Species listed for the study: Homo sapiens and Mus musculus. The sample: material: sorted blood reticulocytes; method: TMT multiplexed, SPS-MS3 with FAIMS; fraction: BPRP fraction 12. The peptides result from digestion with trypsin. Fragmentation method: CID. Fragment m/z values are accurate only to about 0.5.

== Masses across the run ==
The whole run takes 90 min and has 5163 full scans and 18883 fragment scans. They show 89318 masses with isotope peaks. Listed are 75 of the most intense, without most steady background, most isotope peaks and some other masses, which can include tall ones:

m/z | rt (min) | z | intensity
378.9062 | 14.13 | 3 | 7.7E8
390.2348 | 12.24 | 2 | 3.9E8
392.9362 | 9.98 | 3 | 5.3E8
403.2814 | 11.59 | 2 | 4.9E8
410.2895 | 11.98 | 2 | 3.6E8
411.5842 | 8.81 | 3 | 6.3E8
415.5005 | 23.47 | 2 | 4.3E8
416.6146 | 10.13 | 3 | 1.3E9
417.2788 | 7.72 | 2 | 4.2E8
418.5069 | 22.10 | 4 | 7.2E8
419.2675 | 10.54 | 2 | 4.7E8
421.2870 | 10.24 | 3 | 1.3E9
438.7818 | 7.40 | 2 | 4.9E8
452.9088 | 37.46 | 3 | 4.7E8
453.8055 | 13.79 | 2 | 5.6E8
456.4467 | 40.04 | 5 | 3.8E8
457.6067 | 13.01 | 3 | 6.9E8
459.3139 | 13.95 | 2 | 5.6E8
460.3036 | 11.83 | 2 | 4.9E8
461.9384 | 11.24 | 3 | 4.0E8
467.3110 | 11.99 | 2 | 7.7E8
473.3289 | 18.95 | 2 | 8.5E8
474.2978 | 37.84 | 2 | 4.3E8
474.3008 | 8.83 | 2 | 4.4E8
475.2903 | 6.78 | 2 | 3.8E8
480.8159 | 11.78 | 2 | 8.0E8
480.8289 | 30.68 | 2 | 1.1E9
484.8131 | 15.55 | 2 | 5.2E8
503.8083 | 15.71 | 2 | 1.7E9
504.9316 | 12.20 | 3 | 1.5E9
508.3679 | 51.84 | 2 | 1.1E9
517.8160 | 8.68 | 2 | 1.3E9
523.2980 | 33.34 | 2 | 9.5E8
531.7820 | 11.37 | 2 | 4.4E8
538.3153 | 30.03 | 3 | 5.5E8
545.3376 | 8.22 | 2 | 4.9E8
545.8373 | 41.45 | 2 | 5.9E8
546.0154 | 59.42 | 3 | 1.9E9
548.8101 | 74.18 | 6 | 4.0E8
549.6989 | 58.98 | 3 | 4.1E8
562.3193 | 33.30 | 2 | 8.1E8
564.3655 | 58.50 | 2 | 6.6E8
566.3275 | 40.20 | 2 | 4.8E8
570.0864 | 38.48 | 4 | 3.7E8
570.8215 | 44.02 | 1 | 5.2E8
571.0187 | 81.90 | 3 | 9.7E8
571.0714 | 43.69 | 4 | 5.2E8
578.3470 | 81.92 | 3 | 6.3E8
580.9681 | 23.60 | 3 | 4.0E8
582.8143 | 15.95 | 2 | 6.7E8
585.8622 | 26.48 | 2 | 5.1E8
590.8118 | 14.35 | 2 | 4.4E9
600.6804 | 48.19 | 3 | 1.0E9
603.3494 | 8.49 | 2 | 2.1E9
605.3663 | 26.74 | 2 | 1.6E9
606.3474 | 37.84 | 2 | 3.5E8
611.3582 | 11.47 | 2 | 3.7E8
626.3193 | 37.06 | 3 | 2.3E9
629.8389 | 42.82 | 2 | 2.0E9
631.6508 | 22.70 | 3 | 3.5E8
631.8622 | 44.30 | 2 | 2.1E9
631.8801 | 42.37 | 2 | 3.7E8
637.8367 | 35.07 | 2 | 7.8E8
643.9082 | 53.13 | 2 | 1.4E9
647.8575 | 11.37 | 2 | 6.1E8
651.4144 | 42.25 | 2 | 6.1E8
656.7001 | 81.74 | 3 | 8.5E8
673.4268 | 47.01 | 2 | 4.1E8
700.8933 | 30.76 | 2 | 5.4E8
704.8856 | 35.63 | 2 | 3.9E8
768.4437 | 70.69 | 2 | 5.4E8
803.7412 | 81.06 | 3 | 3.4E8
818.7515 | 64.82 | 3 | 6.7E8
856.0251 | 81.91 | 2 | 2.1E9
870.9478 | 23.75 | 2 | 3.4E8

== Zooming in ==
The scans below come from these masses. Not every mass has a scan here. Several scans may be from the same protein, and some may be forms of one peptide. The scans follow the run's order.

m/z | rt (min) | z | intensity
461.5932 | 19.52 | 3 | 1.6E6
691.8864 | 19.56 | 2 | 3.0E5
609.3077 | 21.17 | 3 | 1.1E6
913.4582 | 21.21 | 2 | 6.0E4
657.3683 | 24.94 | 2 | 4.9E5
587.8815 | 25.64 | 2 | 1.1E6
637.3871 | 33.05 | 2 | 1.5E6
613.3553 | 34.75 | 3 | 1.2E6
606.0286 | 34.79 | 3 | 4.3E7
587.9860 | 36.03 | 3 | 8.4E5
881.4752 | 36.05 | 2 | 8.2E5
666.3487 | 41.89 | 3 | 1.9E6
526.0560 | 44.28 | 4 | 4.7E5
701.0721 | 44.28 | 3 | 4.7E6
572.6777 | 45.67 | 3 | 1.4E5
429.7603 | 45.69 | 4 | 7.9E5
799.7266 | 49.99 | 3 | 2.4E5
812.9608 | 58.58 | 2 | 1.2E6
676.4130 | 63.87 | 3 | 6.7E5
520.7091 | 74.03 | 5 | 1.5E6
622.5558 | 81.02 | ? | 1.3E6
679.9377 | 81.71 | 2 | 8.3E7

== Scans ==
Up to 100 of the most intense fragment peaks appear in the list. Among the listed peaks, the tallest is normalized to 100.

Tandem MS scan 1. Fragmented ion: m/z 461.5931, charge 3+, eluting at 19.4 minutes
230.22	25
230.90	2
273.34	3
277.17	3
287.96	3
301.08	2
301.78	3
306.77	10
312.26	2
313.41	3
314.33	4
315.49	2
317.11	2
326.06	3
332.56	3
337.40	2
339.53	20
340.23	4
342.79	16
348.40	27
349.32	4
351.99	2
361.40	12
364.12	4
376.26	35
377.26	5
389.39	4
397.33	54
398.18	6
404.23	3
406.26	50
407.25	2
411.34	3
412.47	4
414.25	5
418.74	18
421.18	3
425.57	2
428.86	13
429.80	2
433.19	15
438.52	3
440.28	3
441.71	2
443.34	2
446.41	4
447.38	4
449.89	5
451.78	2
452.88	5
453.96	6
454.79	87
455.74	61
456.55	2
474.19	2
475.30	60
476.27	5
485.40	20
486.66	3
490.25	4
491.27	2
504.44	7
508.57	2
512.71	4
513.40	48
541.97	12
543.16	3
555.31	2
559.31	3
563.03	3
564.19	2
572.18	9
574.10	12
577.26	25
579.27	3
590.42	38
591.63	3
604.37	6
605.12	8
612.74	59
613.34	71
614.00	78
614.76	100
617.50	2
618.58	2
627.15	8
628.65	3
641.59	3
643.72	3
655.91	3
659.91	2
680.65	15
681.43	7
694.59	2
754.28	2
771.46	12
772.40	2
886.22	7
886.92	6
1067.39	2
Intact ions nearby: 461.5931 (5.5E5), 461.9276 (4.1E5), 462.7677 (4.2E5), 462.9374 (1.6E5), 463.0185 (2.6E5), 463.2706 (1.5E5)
Sequences that fit:
  (tmt)-AIAGNDDVK(tmt) + a sodium ion in place of a proton (+21.982 Da) (site open) (strong)
Interpreted peaks:
m/z 376.26: y1
m/z 475.30: y2
m/z 306.77: y3++
m/z 541.97: y8++
m/z 301.08: b1
m/z 414.25: b2
m/z 771.46: b6
m/z 454.79: b7++
m/z 485.40: b3 or y7++
m/z 377.26: y1 iso1
m/z 476.27: y2 iso1
m/z 772.40: b6 iso1

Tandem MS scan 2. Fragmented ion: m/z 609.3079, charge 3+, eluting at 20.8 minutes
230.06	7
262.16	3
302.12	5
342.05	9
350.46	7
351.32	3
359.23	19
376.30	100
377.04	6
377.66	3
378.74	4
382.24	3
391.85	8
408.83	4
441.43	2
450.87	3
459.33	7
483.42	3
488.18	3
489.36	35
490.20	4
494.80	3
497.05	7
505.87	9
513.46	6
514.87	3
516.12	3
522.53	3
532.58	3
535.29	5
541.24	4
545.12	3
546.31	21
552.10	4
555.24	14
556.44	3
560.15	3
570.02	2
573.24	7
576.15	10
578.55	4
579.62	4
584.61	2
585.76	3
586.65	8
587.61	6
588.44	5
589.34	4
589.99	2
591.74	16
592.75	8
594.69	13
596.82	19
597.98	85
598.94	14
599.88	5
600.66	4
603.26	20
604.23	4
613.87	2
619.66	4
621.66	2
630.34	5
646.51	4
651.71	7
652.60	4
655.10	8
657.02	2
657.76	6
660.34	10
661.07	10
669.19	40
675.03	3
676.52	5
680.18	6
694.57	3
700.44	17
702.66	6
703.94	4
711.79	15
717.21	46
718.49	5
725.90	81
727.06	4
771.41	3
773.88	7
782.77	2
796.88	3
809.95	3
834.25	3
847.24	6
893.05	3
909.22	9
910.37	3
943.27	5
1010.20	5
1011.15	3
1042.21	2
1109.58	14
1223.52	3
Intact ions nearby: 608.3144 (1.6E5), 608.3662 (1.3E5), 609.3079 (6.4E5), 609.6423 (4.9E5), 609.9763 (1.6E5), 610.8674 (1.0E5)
Sequences that fit:
  VYC(cam)GHEYTVNNLK(tmt) (very strong)
Interpreted peaks:
m/z 376.30: y1
m/z 489.36: y2
m/z 717.21: y4
m/z 909.22: b7
m/z 1010.20: b8
m/z 505.87: b8++
m/z 1109.58: b9
m/z 555.24: b9++
m/z 1223.52: b10
m/z 669.19: b11++
m/z 725.90: b12++
m/z 700.44: y4-NH3
m/z 546.31: b9-H2O++
m/z 660.34: b11-H2O++
m/z 359.23: y1-NH3 or y4++
m/z 596.82: y8-NH3++ or y8-H2O++
m/z 490.20: y2 iso1
m/z 910.37: b7 iso1
m/z 1011.15: b8 iso1

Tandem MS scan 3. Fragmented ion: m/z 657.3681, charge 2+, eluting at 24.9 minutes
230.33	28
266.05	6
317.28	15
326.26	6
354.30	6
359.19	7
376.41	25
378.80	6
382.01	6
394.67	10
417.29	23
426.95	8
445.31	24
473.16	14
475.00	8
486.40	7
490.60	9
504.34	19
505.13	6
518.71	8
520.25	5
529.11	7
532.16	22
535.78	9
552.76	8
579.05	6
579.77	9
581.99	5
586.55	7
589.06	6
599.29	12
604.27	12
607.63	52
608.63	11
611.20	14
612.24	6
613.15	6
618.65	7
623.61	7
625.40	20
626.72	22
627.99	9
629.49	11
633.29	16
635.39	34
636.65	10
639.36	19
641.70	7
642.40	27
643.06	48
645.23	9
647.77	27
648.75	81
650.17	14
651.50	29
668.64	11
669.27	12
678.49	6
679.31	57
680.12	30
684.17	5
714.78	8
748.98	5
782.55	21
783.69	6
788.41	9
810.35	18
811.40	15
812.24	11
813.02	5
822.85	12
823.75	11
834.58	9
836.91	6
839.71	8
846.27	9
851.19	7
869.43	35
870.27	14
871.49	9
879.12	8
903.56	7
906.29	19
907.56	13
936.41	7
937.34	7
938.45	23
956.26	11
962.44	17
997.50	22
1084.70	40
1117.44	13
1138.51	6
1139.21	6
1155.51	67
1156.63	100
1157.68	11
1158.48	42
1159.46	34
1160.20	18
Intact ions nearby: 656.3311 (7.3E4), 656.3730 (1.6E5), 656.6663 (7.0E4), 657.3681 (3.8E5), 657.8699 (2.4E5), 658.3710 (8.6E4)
Sequences that fit:
  (tmt)-SQSFMQK(tmt) (very strong)
Interpreted peaks:
m/z 376.41: y1
m/z 504.34: y2
m/z 635.39: y3
m/z 782.55: y4
m/z 869.43: y5
m/z 997.50: y6
m/z 317.28: b1
m/z 445.31: b2
m/z 532.16: b3
m/z 679.31: b4
m/z 810.35: b5
m/z 938.45: b6
m/z 359.19: y1-NH3
m/z 486.40: y2-H2O
m/z 417.29: a2
m/z 648.75: precursor-H2O++
m/z 680.12: b4 iso1
m/z 783.69: y4 iso1
m/z 870.27: y5 iso1

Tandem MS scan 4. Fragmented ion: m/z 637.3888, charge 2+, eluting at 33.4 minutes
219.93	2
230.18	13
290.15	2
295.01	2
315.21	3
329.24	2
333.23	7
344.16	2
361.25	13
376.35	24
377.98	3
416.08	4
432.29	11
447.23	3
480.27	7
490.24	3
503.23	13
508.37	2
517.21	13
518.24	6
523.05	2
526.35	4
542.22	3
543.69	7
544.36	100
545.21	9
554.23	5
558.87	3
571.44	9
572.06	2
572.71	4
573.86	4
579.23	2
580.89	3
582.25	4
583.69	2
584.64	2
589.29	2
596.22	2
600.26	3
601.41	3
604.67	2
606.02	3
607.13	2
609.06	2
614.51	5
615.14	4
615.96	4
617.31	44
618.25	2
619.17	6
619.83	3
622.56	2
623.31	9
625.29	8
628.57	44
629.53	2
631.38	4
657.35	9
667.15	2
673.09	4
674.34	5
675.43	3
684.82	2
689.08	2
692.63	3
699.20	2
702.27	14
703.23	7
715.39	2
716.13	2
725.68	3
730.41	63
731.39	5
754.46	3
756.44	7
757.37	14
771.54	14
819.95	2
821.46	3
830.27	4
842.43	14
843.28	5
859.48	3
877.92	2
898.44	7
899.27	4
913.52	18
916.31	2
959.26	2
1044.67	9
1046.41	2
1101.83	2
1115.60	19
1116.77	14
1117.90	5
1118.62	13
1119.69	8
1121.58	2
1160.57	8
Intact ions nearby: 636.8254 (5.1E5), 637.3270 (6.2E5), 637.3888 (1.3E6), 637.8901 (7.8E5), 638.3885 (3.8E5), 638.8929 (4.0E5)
Sequences that fit:
  (tmt)-MAANIPAK(tmt) (very strong)
Interpreted peaks:
m/z 376.35: y1
m/z 447.23: y2
m/z 544.36: y3
m/z 657.35: y4
m/z 771.54: y5
m/z 842.43: y6
m/z 913.52: y7
m/z 361.25: b1
m/z 432.29: b2
m/z 503.23: b3
m/z 617.31: b4
m/z 730.41: b5
m/z 898.44: b7
m/z 526.35: y3-H2O
m/z 754.46: y5-NH3
m/z 600.26: b4-NH3
m/z 333.23: a1
m/z 589.29: a4
m/z 628.57: precursor-H2O++
m/z 545.21: y3 iso1
m/z 618.25: b4 iso1
m/z 731.39: b5 iso1
m/z 843.28: y6 iso1
m/z 899.27: b7 iso1

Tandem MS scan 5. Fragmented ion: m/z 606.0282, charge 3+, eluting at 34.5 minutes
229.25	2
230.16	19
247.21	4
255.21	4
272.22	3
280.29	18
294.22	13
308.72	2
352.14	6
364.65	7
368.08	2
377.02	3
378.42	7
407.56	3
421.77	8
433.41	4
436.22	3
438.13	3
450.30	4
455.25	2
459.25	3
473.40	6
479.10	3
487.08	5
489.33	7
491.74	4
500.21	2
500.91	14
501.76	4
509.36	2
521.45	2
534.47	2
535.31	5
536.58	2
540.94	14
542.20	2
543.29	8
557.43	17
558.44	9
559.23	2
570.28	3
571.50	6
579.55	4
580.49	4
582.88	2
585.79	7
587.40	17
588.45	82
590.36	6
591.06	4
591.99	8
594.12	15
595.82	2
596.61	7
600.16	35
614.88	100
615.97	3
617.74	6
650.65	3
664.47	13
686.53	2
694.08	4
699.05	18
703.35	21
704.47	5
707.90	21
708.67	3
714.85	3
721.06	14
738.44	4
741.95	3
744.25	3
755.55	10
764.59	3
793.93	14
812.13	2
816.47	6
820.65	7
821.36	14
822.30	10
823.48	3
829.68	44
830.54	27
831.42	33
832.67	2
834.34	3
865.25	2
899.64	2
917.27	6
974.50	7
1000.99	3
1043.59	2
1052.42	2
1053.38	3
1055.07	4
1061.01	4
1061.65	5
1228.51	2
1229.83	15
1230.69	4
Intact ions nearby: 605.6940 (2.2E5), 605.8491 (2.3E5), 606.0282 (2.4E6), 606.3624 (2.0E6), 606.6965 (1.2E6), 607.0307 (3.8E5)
Sequences that fit:
  (tmt)-K(tmt)PASGTLDVSLNR (very strong)
Interpreted peaks:
m/z 489.33: y4
m/z 588.45: y5
m/z 703.35: y6
m/z 816.47: y7
m/z 459.25: y8++
m/z 974.50: y9
m/z 1061.65: y10
m/z 1229.83: y12
m/z 587.40: b1
m/z 294.22: b1++
m/z 755.55: b3
m/z 899.64: b5
m/z 500.91: b6++
m/z 557.43: b7++
m/z 614.88: b8++
m/z 664.47: b9++
m/z 707.90: b10++
m/z 764.59: b11++
m/z 821.36: b12++
m/z 699.05: b10-H2O++
m/z 600.16: precursor-H2O+++
m/z 704.47: y6 iso1
m/z 1230.69: y12 iso1

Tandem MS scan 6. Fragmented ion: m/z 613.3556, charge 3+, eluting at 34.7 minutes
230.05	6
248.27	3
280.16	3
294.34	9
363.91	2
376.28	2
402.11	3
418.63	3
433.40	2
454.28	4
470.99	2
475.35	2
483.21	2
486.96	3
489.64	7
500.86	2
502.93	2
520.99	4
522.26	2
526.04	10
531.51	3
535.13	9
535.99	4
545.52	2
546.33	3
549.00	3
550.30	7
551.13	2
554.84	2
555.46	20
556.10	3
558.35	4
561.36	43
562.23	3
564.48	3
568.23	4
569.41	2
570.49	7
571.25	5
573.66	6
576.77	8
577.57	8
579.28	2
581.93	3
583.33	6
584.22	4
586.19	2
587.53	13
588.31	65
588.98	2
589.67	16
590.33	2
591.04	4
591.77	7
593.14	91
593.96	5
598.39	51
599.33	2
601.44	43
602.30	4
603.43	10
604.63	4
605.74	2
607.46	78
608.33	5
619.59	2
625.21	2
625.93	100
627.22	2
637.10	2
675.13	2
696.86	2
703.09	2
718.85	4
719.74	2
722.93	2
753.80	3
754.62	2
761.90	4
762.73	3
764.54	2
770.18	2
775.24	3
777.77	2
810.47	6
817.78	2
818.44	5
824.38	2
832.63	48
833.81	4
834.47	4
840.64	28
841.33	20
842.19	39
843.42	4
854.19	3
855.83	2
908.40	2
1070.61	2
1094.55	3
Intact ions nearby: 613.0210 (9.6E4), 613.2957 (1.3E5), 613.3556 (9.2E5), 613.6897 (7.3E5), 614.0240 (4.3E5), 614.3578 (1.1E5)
Sequences that fit: not identified

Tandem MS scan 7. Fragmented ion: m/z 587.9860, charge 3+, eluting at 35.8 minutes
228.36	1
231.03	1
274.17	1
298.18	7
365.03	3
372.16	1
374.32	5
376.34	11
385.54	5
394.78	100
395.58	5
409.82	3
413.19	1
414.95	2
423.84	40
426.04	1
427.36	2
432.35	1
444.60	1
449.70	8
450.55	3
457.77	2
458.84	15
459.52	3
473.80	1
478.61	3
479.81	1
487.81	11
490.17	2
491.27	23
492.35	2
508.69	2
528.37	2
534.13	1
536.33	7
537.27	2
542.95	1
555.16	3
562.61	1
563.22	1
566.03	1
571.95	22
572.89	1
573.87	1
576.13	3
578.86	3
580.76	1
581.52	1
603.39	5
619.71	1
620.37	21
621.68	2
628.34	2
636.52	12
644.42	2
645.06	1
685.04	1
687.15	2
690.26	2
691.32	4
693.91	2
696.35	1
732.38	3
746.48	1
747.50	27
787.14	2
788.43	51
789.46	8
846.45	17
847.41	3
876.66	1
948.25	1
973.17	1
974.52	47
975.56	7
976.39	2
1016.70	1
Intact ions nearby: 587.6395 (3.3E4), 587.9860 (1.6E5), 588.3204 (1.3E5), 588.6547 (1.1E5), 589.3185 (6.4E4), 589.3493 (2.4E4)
Sequences that fit:
  (tmt)-PFESGVQPAEDK(tmt) (very strong)
Interpreted peaks:
m/z 376.34: y1
m/z 491.27: y2
m/z 620.37: y3
m/z 691.32: y4
m/z 788.43: y5
m/z 394.78: y5++
m/z 458.84: y6++
m/z 690.26: b4
m/z 747.50: b5
m/z 846.45: b6
m/z 423.84: b6++
m/z 974.52: b7
m/z 487.81: b7++
m/z 536.33: b8++
m/z 571.95: b9++
m/z 636.52: b10++
m/z 693.91: b11++
m/z 492.35: y2 iso1
m/z 789.46: y5 iso1
m/z 847.41: b6 iso1
m/z 975.56: b7 iso1

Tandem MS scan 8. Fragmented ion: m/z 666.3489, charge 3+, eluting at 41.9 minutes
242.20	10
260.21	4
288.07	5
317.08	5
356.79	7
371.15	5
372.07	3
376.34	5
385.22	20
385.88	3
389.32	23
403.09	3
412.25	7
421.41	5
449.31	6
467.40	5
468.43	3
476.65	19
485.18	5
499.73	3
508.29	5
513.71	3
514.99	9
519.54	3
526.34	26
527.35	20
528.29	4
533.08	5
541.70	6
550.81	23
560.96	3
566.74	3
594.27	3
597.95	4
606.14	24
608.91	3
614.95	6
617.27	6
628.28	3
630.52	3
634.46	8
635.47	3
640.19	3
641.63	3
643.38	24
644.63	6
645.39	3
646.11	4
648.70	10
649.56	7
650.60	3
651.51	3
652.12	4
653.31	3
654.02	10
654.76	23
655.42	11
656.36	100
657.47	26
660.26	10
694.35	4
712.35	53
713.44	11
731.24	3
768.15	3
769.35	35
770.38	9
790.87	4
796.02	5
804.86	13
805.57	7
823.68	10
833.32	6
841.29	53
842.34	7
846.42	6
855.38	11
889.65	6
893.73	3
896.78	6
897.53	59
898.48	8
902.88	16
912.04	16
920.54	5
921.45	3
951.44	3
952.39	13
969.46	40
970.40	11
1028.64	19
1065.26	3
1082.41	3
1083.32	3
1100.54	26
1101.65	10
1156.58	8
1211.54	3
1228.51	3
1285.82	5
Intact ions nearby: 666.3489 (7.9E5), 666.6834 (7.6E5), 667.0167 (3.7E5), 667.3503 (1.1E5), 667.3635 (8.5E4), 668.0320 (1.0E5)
Sequences that fit:
  (tmt)-SPLELQMQEGEHTIR (very strong)
Interpreted peaks:
m/z 389.32: y3
m/z 526.34: y4
m/z 655.42: y5
m/z 712.35: y6
m/z 421.41: y7++
m/z 969.46: y8
m/z 1100.54: y9
m/z 550.81: y9++
m/z 1228.51: y10
m/z 614.95: y10++
m/z 656.36: b4
m/z 769.35: b5
m/z 385.22: b5++
m/z 897.53: b6
m/z 1028.64: b7
m/z 514.99: b7++
m/z 1156.58: b8
m/z 1285.82: b9
m/z 643.38: b9++
m/z 804.86: b12++
m/z 855.38: b13++
m/z 912.04: b14++
m/z 508.29: y4-H2O
m/z 694.35: y6-H2O
m/z 634.46: b9-H2O++
m/z 902.88: b14-H2O++
m/z 841.29: y14++ or y7
m/z 657.47: b4 iso1
m/z 713.44: y6 iso1
m/z 770.38: b5 iso1
m/z 898.48: b6 iso1
m/z 970.40: y8 iso1
m/z 1101.65: y9 iso1

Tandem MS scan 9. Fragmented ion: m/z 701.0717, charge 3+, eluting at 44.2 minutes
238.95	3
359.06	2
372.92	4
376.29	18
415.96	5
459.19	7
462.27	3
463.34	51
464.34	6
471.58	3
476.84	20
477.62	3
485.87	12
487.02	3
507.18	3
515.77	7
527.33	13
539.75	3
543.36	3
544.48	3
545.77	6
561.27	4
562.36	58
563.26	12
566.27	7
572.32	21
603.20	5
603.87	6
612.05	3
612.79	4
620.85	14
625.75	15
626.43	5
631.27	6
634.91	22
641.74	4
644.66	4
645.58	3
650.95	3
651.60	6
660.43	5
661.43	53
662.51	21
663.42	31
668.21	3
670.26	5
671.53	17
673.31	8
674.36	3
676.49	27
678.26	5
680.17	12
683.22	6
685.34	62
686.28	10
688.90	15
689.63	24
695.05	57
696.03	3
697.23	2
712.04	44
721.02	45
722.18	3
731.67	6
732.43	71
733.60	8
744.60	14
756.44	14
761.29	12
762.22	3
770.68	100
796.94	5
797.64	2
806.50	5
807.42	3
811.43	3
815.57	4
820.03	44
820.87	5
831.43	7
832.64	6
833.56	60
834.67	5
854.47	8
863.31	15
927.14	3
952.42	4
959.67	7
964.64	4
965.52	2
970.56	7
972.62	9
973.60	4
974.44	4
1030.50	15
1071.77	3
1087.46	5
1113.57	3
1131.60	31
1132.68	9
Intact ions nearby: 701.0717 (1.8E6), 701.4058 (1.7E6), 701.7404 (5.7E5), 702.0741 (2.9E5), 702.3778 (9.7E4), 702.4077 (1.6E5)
Sequences that fit:
  (tmt)-GSLSGLSQATHTAVVSK(tmt) (very strong)
Interpreted peaks:
m/z 376.29: y1
m/z 463.34: y2
m/z 562.36: y3
m/z 661.43: y4
m/z 732.43: y5
m/z 833.56: y6
m/z 970.56: y7
m/z 485.87: y7++
m/z 572.32: y9++
m/z 631.27: b5
m/z 831.43: b7
m/z 959.67: b8
m/z 1030.50: b9
m/z 1131.60: b10
m/z 634.91: b11++
m/z 685.34: b12++
m/z 721.02: b13++
m/z 770.68: b14++
m/z 820.03: b15++
m/z 863.31: b16++
m/z 527.33: y8-H2O++
m/z 1113.57: b10-H2O
m/z 625.75: b11-H2O++
m/z 676.49: b12-H2O++
m/z 712.04: b13-H2O++
m/z 854.47: b16-H2O++
m/z 695.05: precursor-H2O+++
m/z 464.34: y2 iso1
m/z 563.26: y3 iso1
m/z 662.51: y4 iso1
m/z 733.60: y5 iso1
m/z 834.67: y6 iso1
m/z 1132.68: b10 iso1

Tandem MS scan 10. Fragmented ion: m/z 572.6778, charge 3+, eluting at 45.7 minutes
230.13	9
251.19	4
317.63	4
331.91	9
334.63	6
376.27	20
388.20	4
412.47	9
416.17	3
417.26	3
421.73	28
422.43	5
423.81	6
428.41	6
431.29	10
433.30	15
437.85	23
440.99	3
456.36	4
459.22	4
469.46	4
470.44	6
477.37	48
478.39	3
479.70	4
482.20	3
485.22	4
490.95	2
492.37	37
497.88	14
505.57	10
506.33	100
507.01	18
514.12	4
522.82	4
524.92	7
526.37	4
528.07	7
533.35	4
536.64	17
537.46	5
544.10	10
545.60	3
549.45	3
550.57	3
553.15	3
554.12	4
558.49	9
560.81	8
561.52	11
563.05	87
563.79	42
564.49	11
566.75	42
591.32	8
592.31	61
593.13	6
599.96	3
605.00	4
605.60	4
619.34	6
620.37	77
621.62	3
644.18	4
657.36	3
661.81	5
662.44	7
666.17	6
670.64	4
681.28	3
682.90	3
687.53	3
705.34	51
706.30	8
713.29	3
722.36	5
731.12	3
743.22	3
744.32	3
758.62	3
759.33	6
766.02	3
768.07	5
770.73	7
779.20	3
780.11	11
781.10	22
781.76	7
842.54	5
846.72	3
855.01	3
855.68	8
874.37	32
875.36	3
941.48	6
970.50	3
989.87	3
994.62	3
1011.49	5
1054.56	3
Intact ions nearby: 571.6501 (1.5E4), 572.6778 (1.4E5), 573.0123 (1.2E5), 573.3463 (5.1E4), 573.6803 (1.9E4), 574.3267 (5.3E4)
Sequences that fit:
  (tmt)-RFELVHIDTK(tmt) (very strong)
Interpreted peaks:
m/z 376.27: y1
m/z 477.37: y2
m/z 592.31: y3
m/z 705.34: y4
m/z 842.54: y5
m/z 421.73: y5++
m/z 941.48: y6
m/z 1054.56: y7
m/z 533.35: b2
m/z 331.91: b3++
m/z 874.37: b5
m/z 437.85: b5++
m/z 1011.49: b6
m/z 506.33: b6++
m/z 563.05: b7++
m/z 620.37: b8++
m/z 566.75: precursor-H2O+++
m/z 478.39: y2 iso1
m/z 593.13: y3 iso1
m/z 706.30: y4 iso1
m/z 875.36: b5 iso1

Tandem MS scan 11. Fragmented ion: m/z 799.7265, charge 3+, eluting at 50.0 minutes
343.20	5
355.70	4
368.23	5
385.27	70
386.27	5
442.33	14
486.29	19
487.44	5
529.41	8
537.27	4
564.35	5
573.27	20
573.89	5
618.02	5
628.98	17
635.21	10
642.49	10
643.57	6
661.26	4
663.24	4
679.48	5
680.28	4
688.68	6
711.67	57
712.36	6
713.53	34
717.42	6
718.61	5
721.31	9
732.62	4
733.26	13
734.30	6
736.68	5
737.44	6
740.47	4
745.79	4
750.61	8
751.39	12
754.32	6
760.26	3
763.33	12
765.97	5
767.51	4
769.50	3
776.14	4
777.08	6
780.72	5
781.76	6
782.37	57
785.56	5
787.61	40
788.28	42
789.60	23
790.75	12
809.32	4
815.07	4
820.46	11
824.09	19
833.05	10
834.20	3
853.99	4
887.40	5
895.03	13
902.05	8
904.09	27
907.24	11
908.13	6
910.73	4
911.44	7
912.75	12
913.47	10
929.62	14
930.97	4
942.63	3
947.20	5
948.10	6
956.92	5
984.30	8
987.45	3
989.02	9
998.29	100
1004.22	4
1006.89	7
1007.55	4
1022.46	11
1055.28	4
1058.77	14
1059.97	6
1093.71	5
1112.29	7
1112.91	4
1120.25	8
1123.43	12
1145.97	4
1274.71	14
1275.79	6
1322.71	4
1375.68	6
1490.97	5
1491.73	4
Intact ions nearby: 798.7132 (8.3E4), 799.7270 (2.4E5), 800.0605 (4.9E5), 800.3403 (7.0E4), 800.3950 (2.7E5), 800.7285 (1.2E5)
Sequences that fit:
  (tmt)-IVSIASEESETDSSC(cam)STPLR (very strong)
Interpreted peaks:
m/z 385.27: y3
m/z 486.29: y4
m/z 573.27: y5
m/z 733.26: y6
m/z 820.46: y7
m/z 1022.46: y9
m/z 1123.43: y10
m/z 343.20: b1
m/z 442.33: b2
m/z 529.41: b3
m/z 642.49: b4
m/z 713.53: b5
m/z 929.62: b7
m/z 1274.71: b10
m/z 1375.68: b11
m/z 789.60: b13++
m/z 833.05: b14++
m/z 912.75: b15++
m/z 368.23: y3-NH3
m/z 628.98: b10-H2O++
m/z 824.09: b14-H2O++
m/z 904.09: b15-H2O++
m/z 998.29: b17-H2O++
m/z 386.27: y3 iso1
m/z 487.44: y4 iso1
m/z 643.57: b4 iso1
m/z 734.30: y6 iso1
m/z 1275.79: b10 iso1

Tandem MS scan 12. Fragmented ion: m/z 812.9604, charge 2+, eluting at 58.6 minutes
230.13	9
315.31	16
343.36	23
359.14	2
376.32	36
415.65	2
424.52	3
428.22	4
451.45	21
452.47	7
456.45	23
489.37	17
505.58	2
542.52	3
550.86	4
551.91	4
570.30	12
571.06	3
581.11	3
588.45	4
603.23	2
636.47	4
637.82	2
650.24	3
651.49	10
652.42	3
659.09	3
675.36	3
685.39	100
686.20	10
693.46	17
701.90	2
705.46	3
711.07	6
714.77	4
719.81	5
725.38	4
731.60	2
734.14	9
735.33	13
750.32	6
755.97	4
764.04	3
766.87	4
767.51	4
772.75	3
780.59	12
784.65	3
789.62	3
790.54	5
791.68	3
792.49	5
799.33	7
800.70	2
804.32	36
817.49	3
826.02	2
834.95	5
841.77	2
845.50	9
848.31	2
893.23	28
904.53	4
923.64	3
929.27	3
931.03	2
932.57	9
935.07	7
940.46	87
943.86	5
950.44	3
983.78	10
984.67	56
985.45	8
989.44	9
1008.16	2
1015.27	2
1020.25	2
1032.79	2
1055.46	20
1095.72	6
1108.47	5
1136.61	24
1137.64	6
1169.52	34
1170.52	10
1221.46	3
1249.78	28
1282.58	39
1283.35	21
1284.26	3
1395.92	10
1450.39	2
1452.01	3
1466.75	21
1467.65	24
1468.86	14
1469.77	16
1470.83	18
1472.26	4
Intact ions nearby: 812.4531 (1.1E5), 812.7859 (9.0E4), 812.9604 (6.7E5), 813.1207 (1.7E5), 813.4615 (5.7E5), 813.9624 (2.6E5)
Sequences that fit:
  (tmt)-IINDC(cam)SGFIK(tmt) (very strong)
Interpreted peaks:
m/z 376.32: y1
m/z 489.37: y2
m/z 636.47: y3
m/z 693.46: y4
m/z 780.59: y5
m/z 940.46: y6
m/z 1055.46: y7
m/z 1169.52: y8
m/z 1282.58: y9
m/z 343.36: b1
m/z 456.45: b2
m/z 570.30: b3
m/z 685.39: b4
m/z 845.50: b5
m/z 932.57: b6
m/z 989.44: b7
m/z 1136.61: b8
m/z 1249.78: b9
m/z 675.36: y4-H2O
m/z 315.31: a1
m/z 428.22: a2
m/z 542.52: a3
m/z 817.49: a5
m/z 904.53: a6
m/z 804.32: precursor-H2O++
m/z 686.20: b4 iso1
m/z 1137.64: b8 iso1
m/z 1170.52: y8 iso1

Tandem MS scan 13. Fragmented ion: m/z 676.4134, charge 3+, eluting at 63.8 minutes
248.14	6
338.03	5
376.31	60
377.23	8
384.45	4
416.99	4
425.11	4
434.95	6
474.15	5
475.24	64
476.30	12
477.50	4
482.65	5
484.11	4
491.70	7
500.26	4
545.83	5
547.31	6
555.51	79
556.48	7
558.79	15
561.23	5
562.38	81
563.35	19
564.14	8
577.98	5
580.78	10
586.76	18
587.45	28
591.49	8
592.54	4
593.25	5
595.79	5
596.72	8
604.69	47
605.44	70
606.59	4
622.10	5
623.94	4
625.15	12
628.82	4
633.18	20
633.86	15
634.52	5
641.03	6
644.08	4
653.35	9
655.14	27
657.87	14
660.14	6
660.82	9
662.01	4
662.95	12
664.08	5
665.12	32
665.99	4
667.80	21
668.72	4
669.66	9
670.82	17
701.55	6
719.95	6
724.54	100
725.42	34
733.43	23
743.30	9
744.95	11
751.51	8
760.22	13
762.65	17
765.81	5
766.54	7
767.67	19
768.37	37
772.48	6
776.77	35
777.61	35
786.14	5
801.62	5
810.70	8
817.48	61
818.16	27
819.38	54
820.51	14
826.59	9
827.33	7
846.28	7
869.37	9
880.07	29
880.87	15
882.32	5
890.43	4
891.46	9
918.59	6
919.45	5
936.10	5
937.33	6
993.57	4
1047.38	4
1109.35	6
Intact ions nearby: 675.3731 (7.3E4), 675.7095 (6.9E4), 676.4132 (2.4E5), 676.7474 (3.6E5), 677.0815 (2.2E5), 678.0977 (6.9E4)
Sequences that fit:
  (tmt)-VTHLSTLQVGSLSVK(tmt) (very strong)
Interpreted peaks:
m/z 376.31: y1
m/z 475.24: y2
m/z 562.38: y3
m/z 762.65: y5
m/z 819.38: y6
m/z 918.59: y7
m/z 580.78: y9++
m/z 767.67: b5
m/z 555.51: b8++
m/z 604.69: b9++
m/z 633.86: b10++
m/z 733.43: b12++
m/z 776.77: b13++
m/z 826.59: b14++
m/z 724.54: b12-H2O++
m/z 817.48: b14-H2O++
m/z 670.82: precursor-H2O+++
m/z 377.23: y1 iso1
m/z 476.30: y2 iso1
m/z 563.35: y3 iso1
m/z 820.51: y6 iso1

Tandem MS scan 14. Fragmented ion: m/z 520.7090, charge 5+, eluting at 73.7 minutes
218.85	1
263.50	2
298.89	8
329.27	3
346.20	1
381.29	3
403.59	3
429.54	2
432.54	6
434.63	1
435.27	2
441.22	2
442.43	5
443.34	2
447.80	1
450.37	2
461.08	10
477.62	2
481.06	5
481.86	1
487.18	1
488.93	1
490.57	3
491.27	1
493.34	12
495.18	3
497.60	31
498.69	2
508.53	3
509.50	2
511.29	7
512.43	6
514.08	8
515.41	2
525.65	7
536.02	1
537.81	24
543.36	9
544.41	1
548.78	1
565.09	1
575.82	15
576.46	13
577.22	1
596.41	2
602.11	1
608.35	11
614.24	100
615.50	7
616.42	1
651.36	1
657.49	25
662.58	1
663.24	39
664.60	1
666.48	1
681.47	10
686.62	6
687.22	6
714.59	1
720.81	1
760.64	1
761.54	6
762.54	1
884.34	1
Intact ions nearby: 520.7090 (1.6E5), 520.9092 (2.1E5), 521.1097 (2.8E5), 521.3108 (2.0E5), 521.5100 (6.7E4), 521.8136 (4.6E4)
Sequences that fit: none found

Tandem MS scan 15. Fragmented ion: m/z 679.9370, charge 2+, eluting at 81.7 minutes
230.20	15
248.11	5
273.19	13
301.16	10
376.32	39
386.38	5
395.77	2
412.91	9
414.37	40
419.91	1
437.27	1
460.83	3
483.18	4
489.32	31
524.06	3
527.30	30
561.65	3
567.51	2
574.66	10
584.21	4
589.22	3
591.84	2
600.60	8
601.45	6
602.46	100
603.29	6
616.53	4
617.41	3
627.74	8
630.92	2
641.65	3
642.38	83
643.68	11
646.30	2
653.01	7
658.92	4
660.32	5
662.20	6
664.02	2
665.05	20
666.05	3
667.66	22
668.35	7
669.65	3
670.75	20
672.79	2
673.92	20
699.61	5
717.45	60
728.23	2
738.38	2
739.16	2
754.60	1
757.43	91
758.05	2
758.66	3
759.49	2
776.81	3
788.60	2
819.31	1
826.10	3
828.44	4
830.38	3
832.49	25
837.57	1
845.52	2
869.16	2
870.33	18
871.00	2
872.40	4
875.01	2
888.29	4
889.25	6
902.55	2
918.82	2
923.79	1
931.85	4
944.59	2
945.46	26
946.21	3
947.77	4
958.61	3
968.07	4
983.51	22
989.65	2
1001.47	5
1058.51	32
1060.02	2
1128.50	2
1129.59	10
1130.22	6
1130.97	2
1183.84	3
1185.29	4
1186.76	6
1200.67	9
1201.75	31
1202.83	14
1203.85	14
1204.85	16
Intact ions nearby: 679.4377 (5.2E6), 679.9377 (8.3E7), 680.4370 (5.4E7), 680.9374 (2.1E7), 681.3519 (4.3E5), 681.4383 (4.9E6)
Sequences that fit:
  (tmt)-AILDDLLK(tmt) (very strong)
Interpreted peaks:
m/z 376.32: y1
m/z 489.32: y2
m/z 602.46: y3
m/z 717.45: y4
m/z 832.49: y5
m/z 945.46: y6
m/z 1058.51: y7
m/z 301.16: b1
m/z 414.37: b2
m/z 527.30: b3
m/z 642.38: b4
m/z 757.43: b5
m/z 870.33: b6
m/z 983.51: b7
m/z 273.19: a1
m/z 670.75: precursor-H2O++
m/z 603.29: y3 iso1

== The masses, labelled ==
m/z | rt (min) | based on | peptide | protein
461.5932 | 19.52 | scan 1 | (tmt)-AIAGNDDVK(tmt) and a sodium ion in place of a proton (+21.982 Da), position not fixed by the fragments | Armc6
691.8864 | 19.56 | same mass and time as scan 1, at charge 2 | (tmt)-AIAGNDDVK(tmt) with a sodium ion in place of a proton (+21.982 Da) (unlocalised) | Armc6
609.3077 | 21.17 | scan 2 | VYC(cam)GHEYTVNNLK(tmt) | Hagh
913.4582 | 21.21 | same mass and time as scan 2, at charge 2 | VYC(cam)GHEYTVNNLK(tmt) | Hagh
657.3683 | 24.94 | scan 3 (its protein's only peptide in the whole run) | (tmt)-SQSFMQK(tmt) | Cdc37l1 (rests on one peptide)
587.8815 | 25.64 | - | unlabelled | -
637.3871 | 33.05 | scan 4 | (tmt)-MAANIPAK(tmt) | Kbtbd2
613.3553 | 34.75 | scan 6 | unlabelled | -
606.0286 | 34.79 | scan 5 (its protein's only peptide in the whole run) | (tmt)-K(tmt)PASGTLDVSLNR | Cops8 (rests on one peptide)
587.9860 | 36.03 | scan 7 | (tmt)-PFESGVQPAEDK(tmt) | Trak2
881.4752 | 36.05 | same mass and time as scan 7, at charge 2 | (tmt)-PFESGVQPAEDK(tmt) | Trak2
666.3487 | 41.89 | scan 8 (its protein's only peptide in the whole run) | (tmt)-SPLELQMQEGEHTIR | Garem1 (rests on one peptide)
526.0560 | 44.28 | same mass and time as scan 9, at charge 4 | (tmt)-GSLSGLSQATHTAVVSK(tmt) | Tmcc2
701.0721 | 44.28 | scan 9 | (tmt)-GSLSGLSQATHTAVVSK(tmt) | Tmcc2
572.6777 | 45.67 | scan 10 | (tmt)-RFELVHIDTK(tmt) | Daam1
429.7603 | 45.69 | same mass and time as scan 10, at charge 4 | (tmt)-RFELVHIDTK(tmt) | Daam1
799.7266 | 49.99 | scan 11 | (tmt)-IVSIASEESETDSSC(cam)STPLR | Trak2
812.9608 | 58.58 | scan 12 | (tmt)-IINDC(cam)SGFIK(tmt) | Acsl1
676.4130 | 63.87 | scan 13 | (tmt)-VTHLSTLQVGSLSVK(tmt) | Hagh
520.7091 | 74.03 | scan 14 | unlabelled | -
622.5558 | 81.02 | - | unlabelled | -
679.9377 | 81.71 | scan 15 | (tmt)-AILDDLLK(tmt) | Acsl1

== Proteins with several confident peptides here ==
- Scans 2 and 13: 2 peptides of Hydroxyacylglutathione hydrolase, mitochondrial (Hagh, Q99KB8). These scans cover residues 138-152 and 218-230 of its 309 residues.
- Scans 7 and 11: 2 peptides of Trafficking protein, kinesin binding 2 (Trak2, Q6P9N8). These scans cover residues 177-196 and 440-451 of its 913 residues.
- Scans 12 and 15: 2 peptides of Long-chain-fatty-acid--CoA ligase 1 (Acsl1, P41216). These scans cover residues 294-303 and 634-641 of its 699 residues.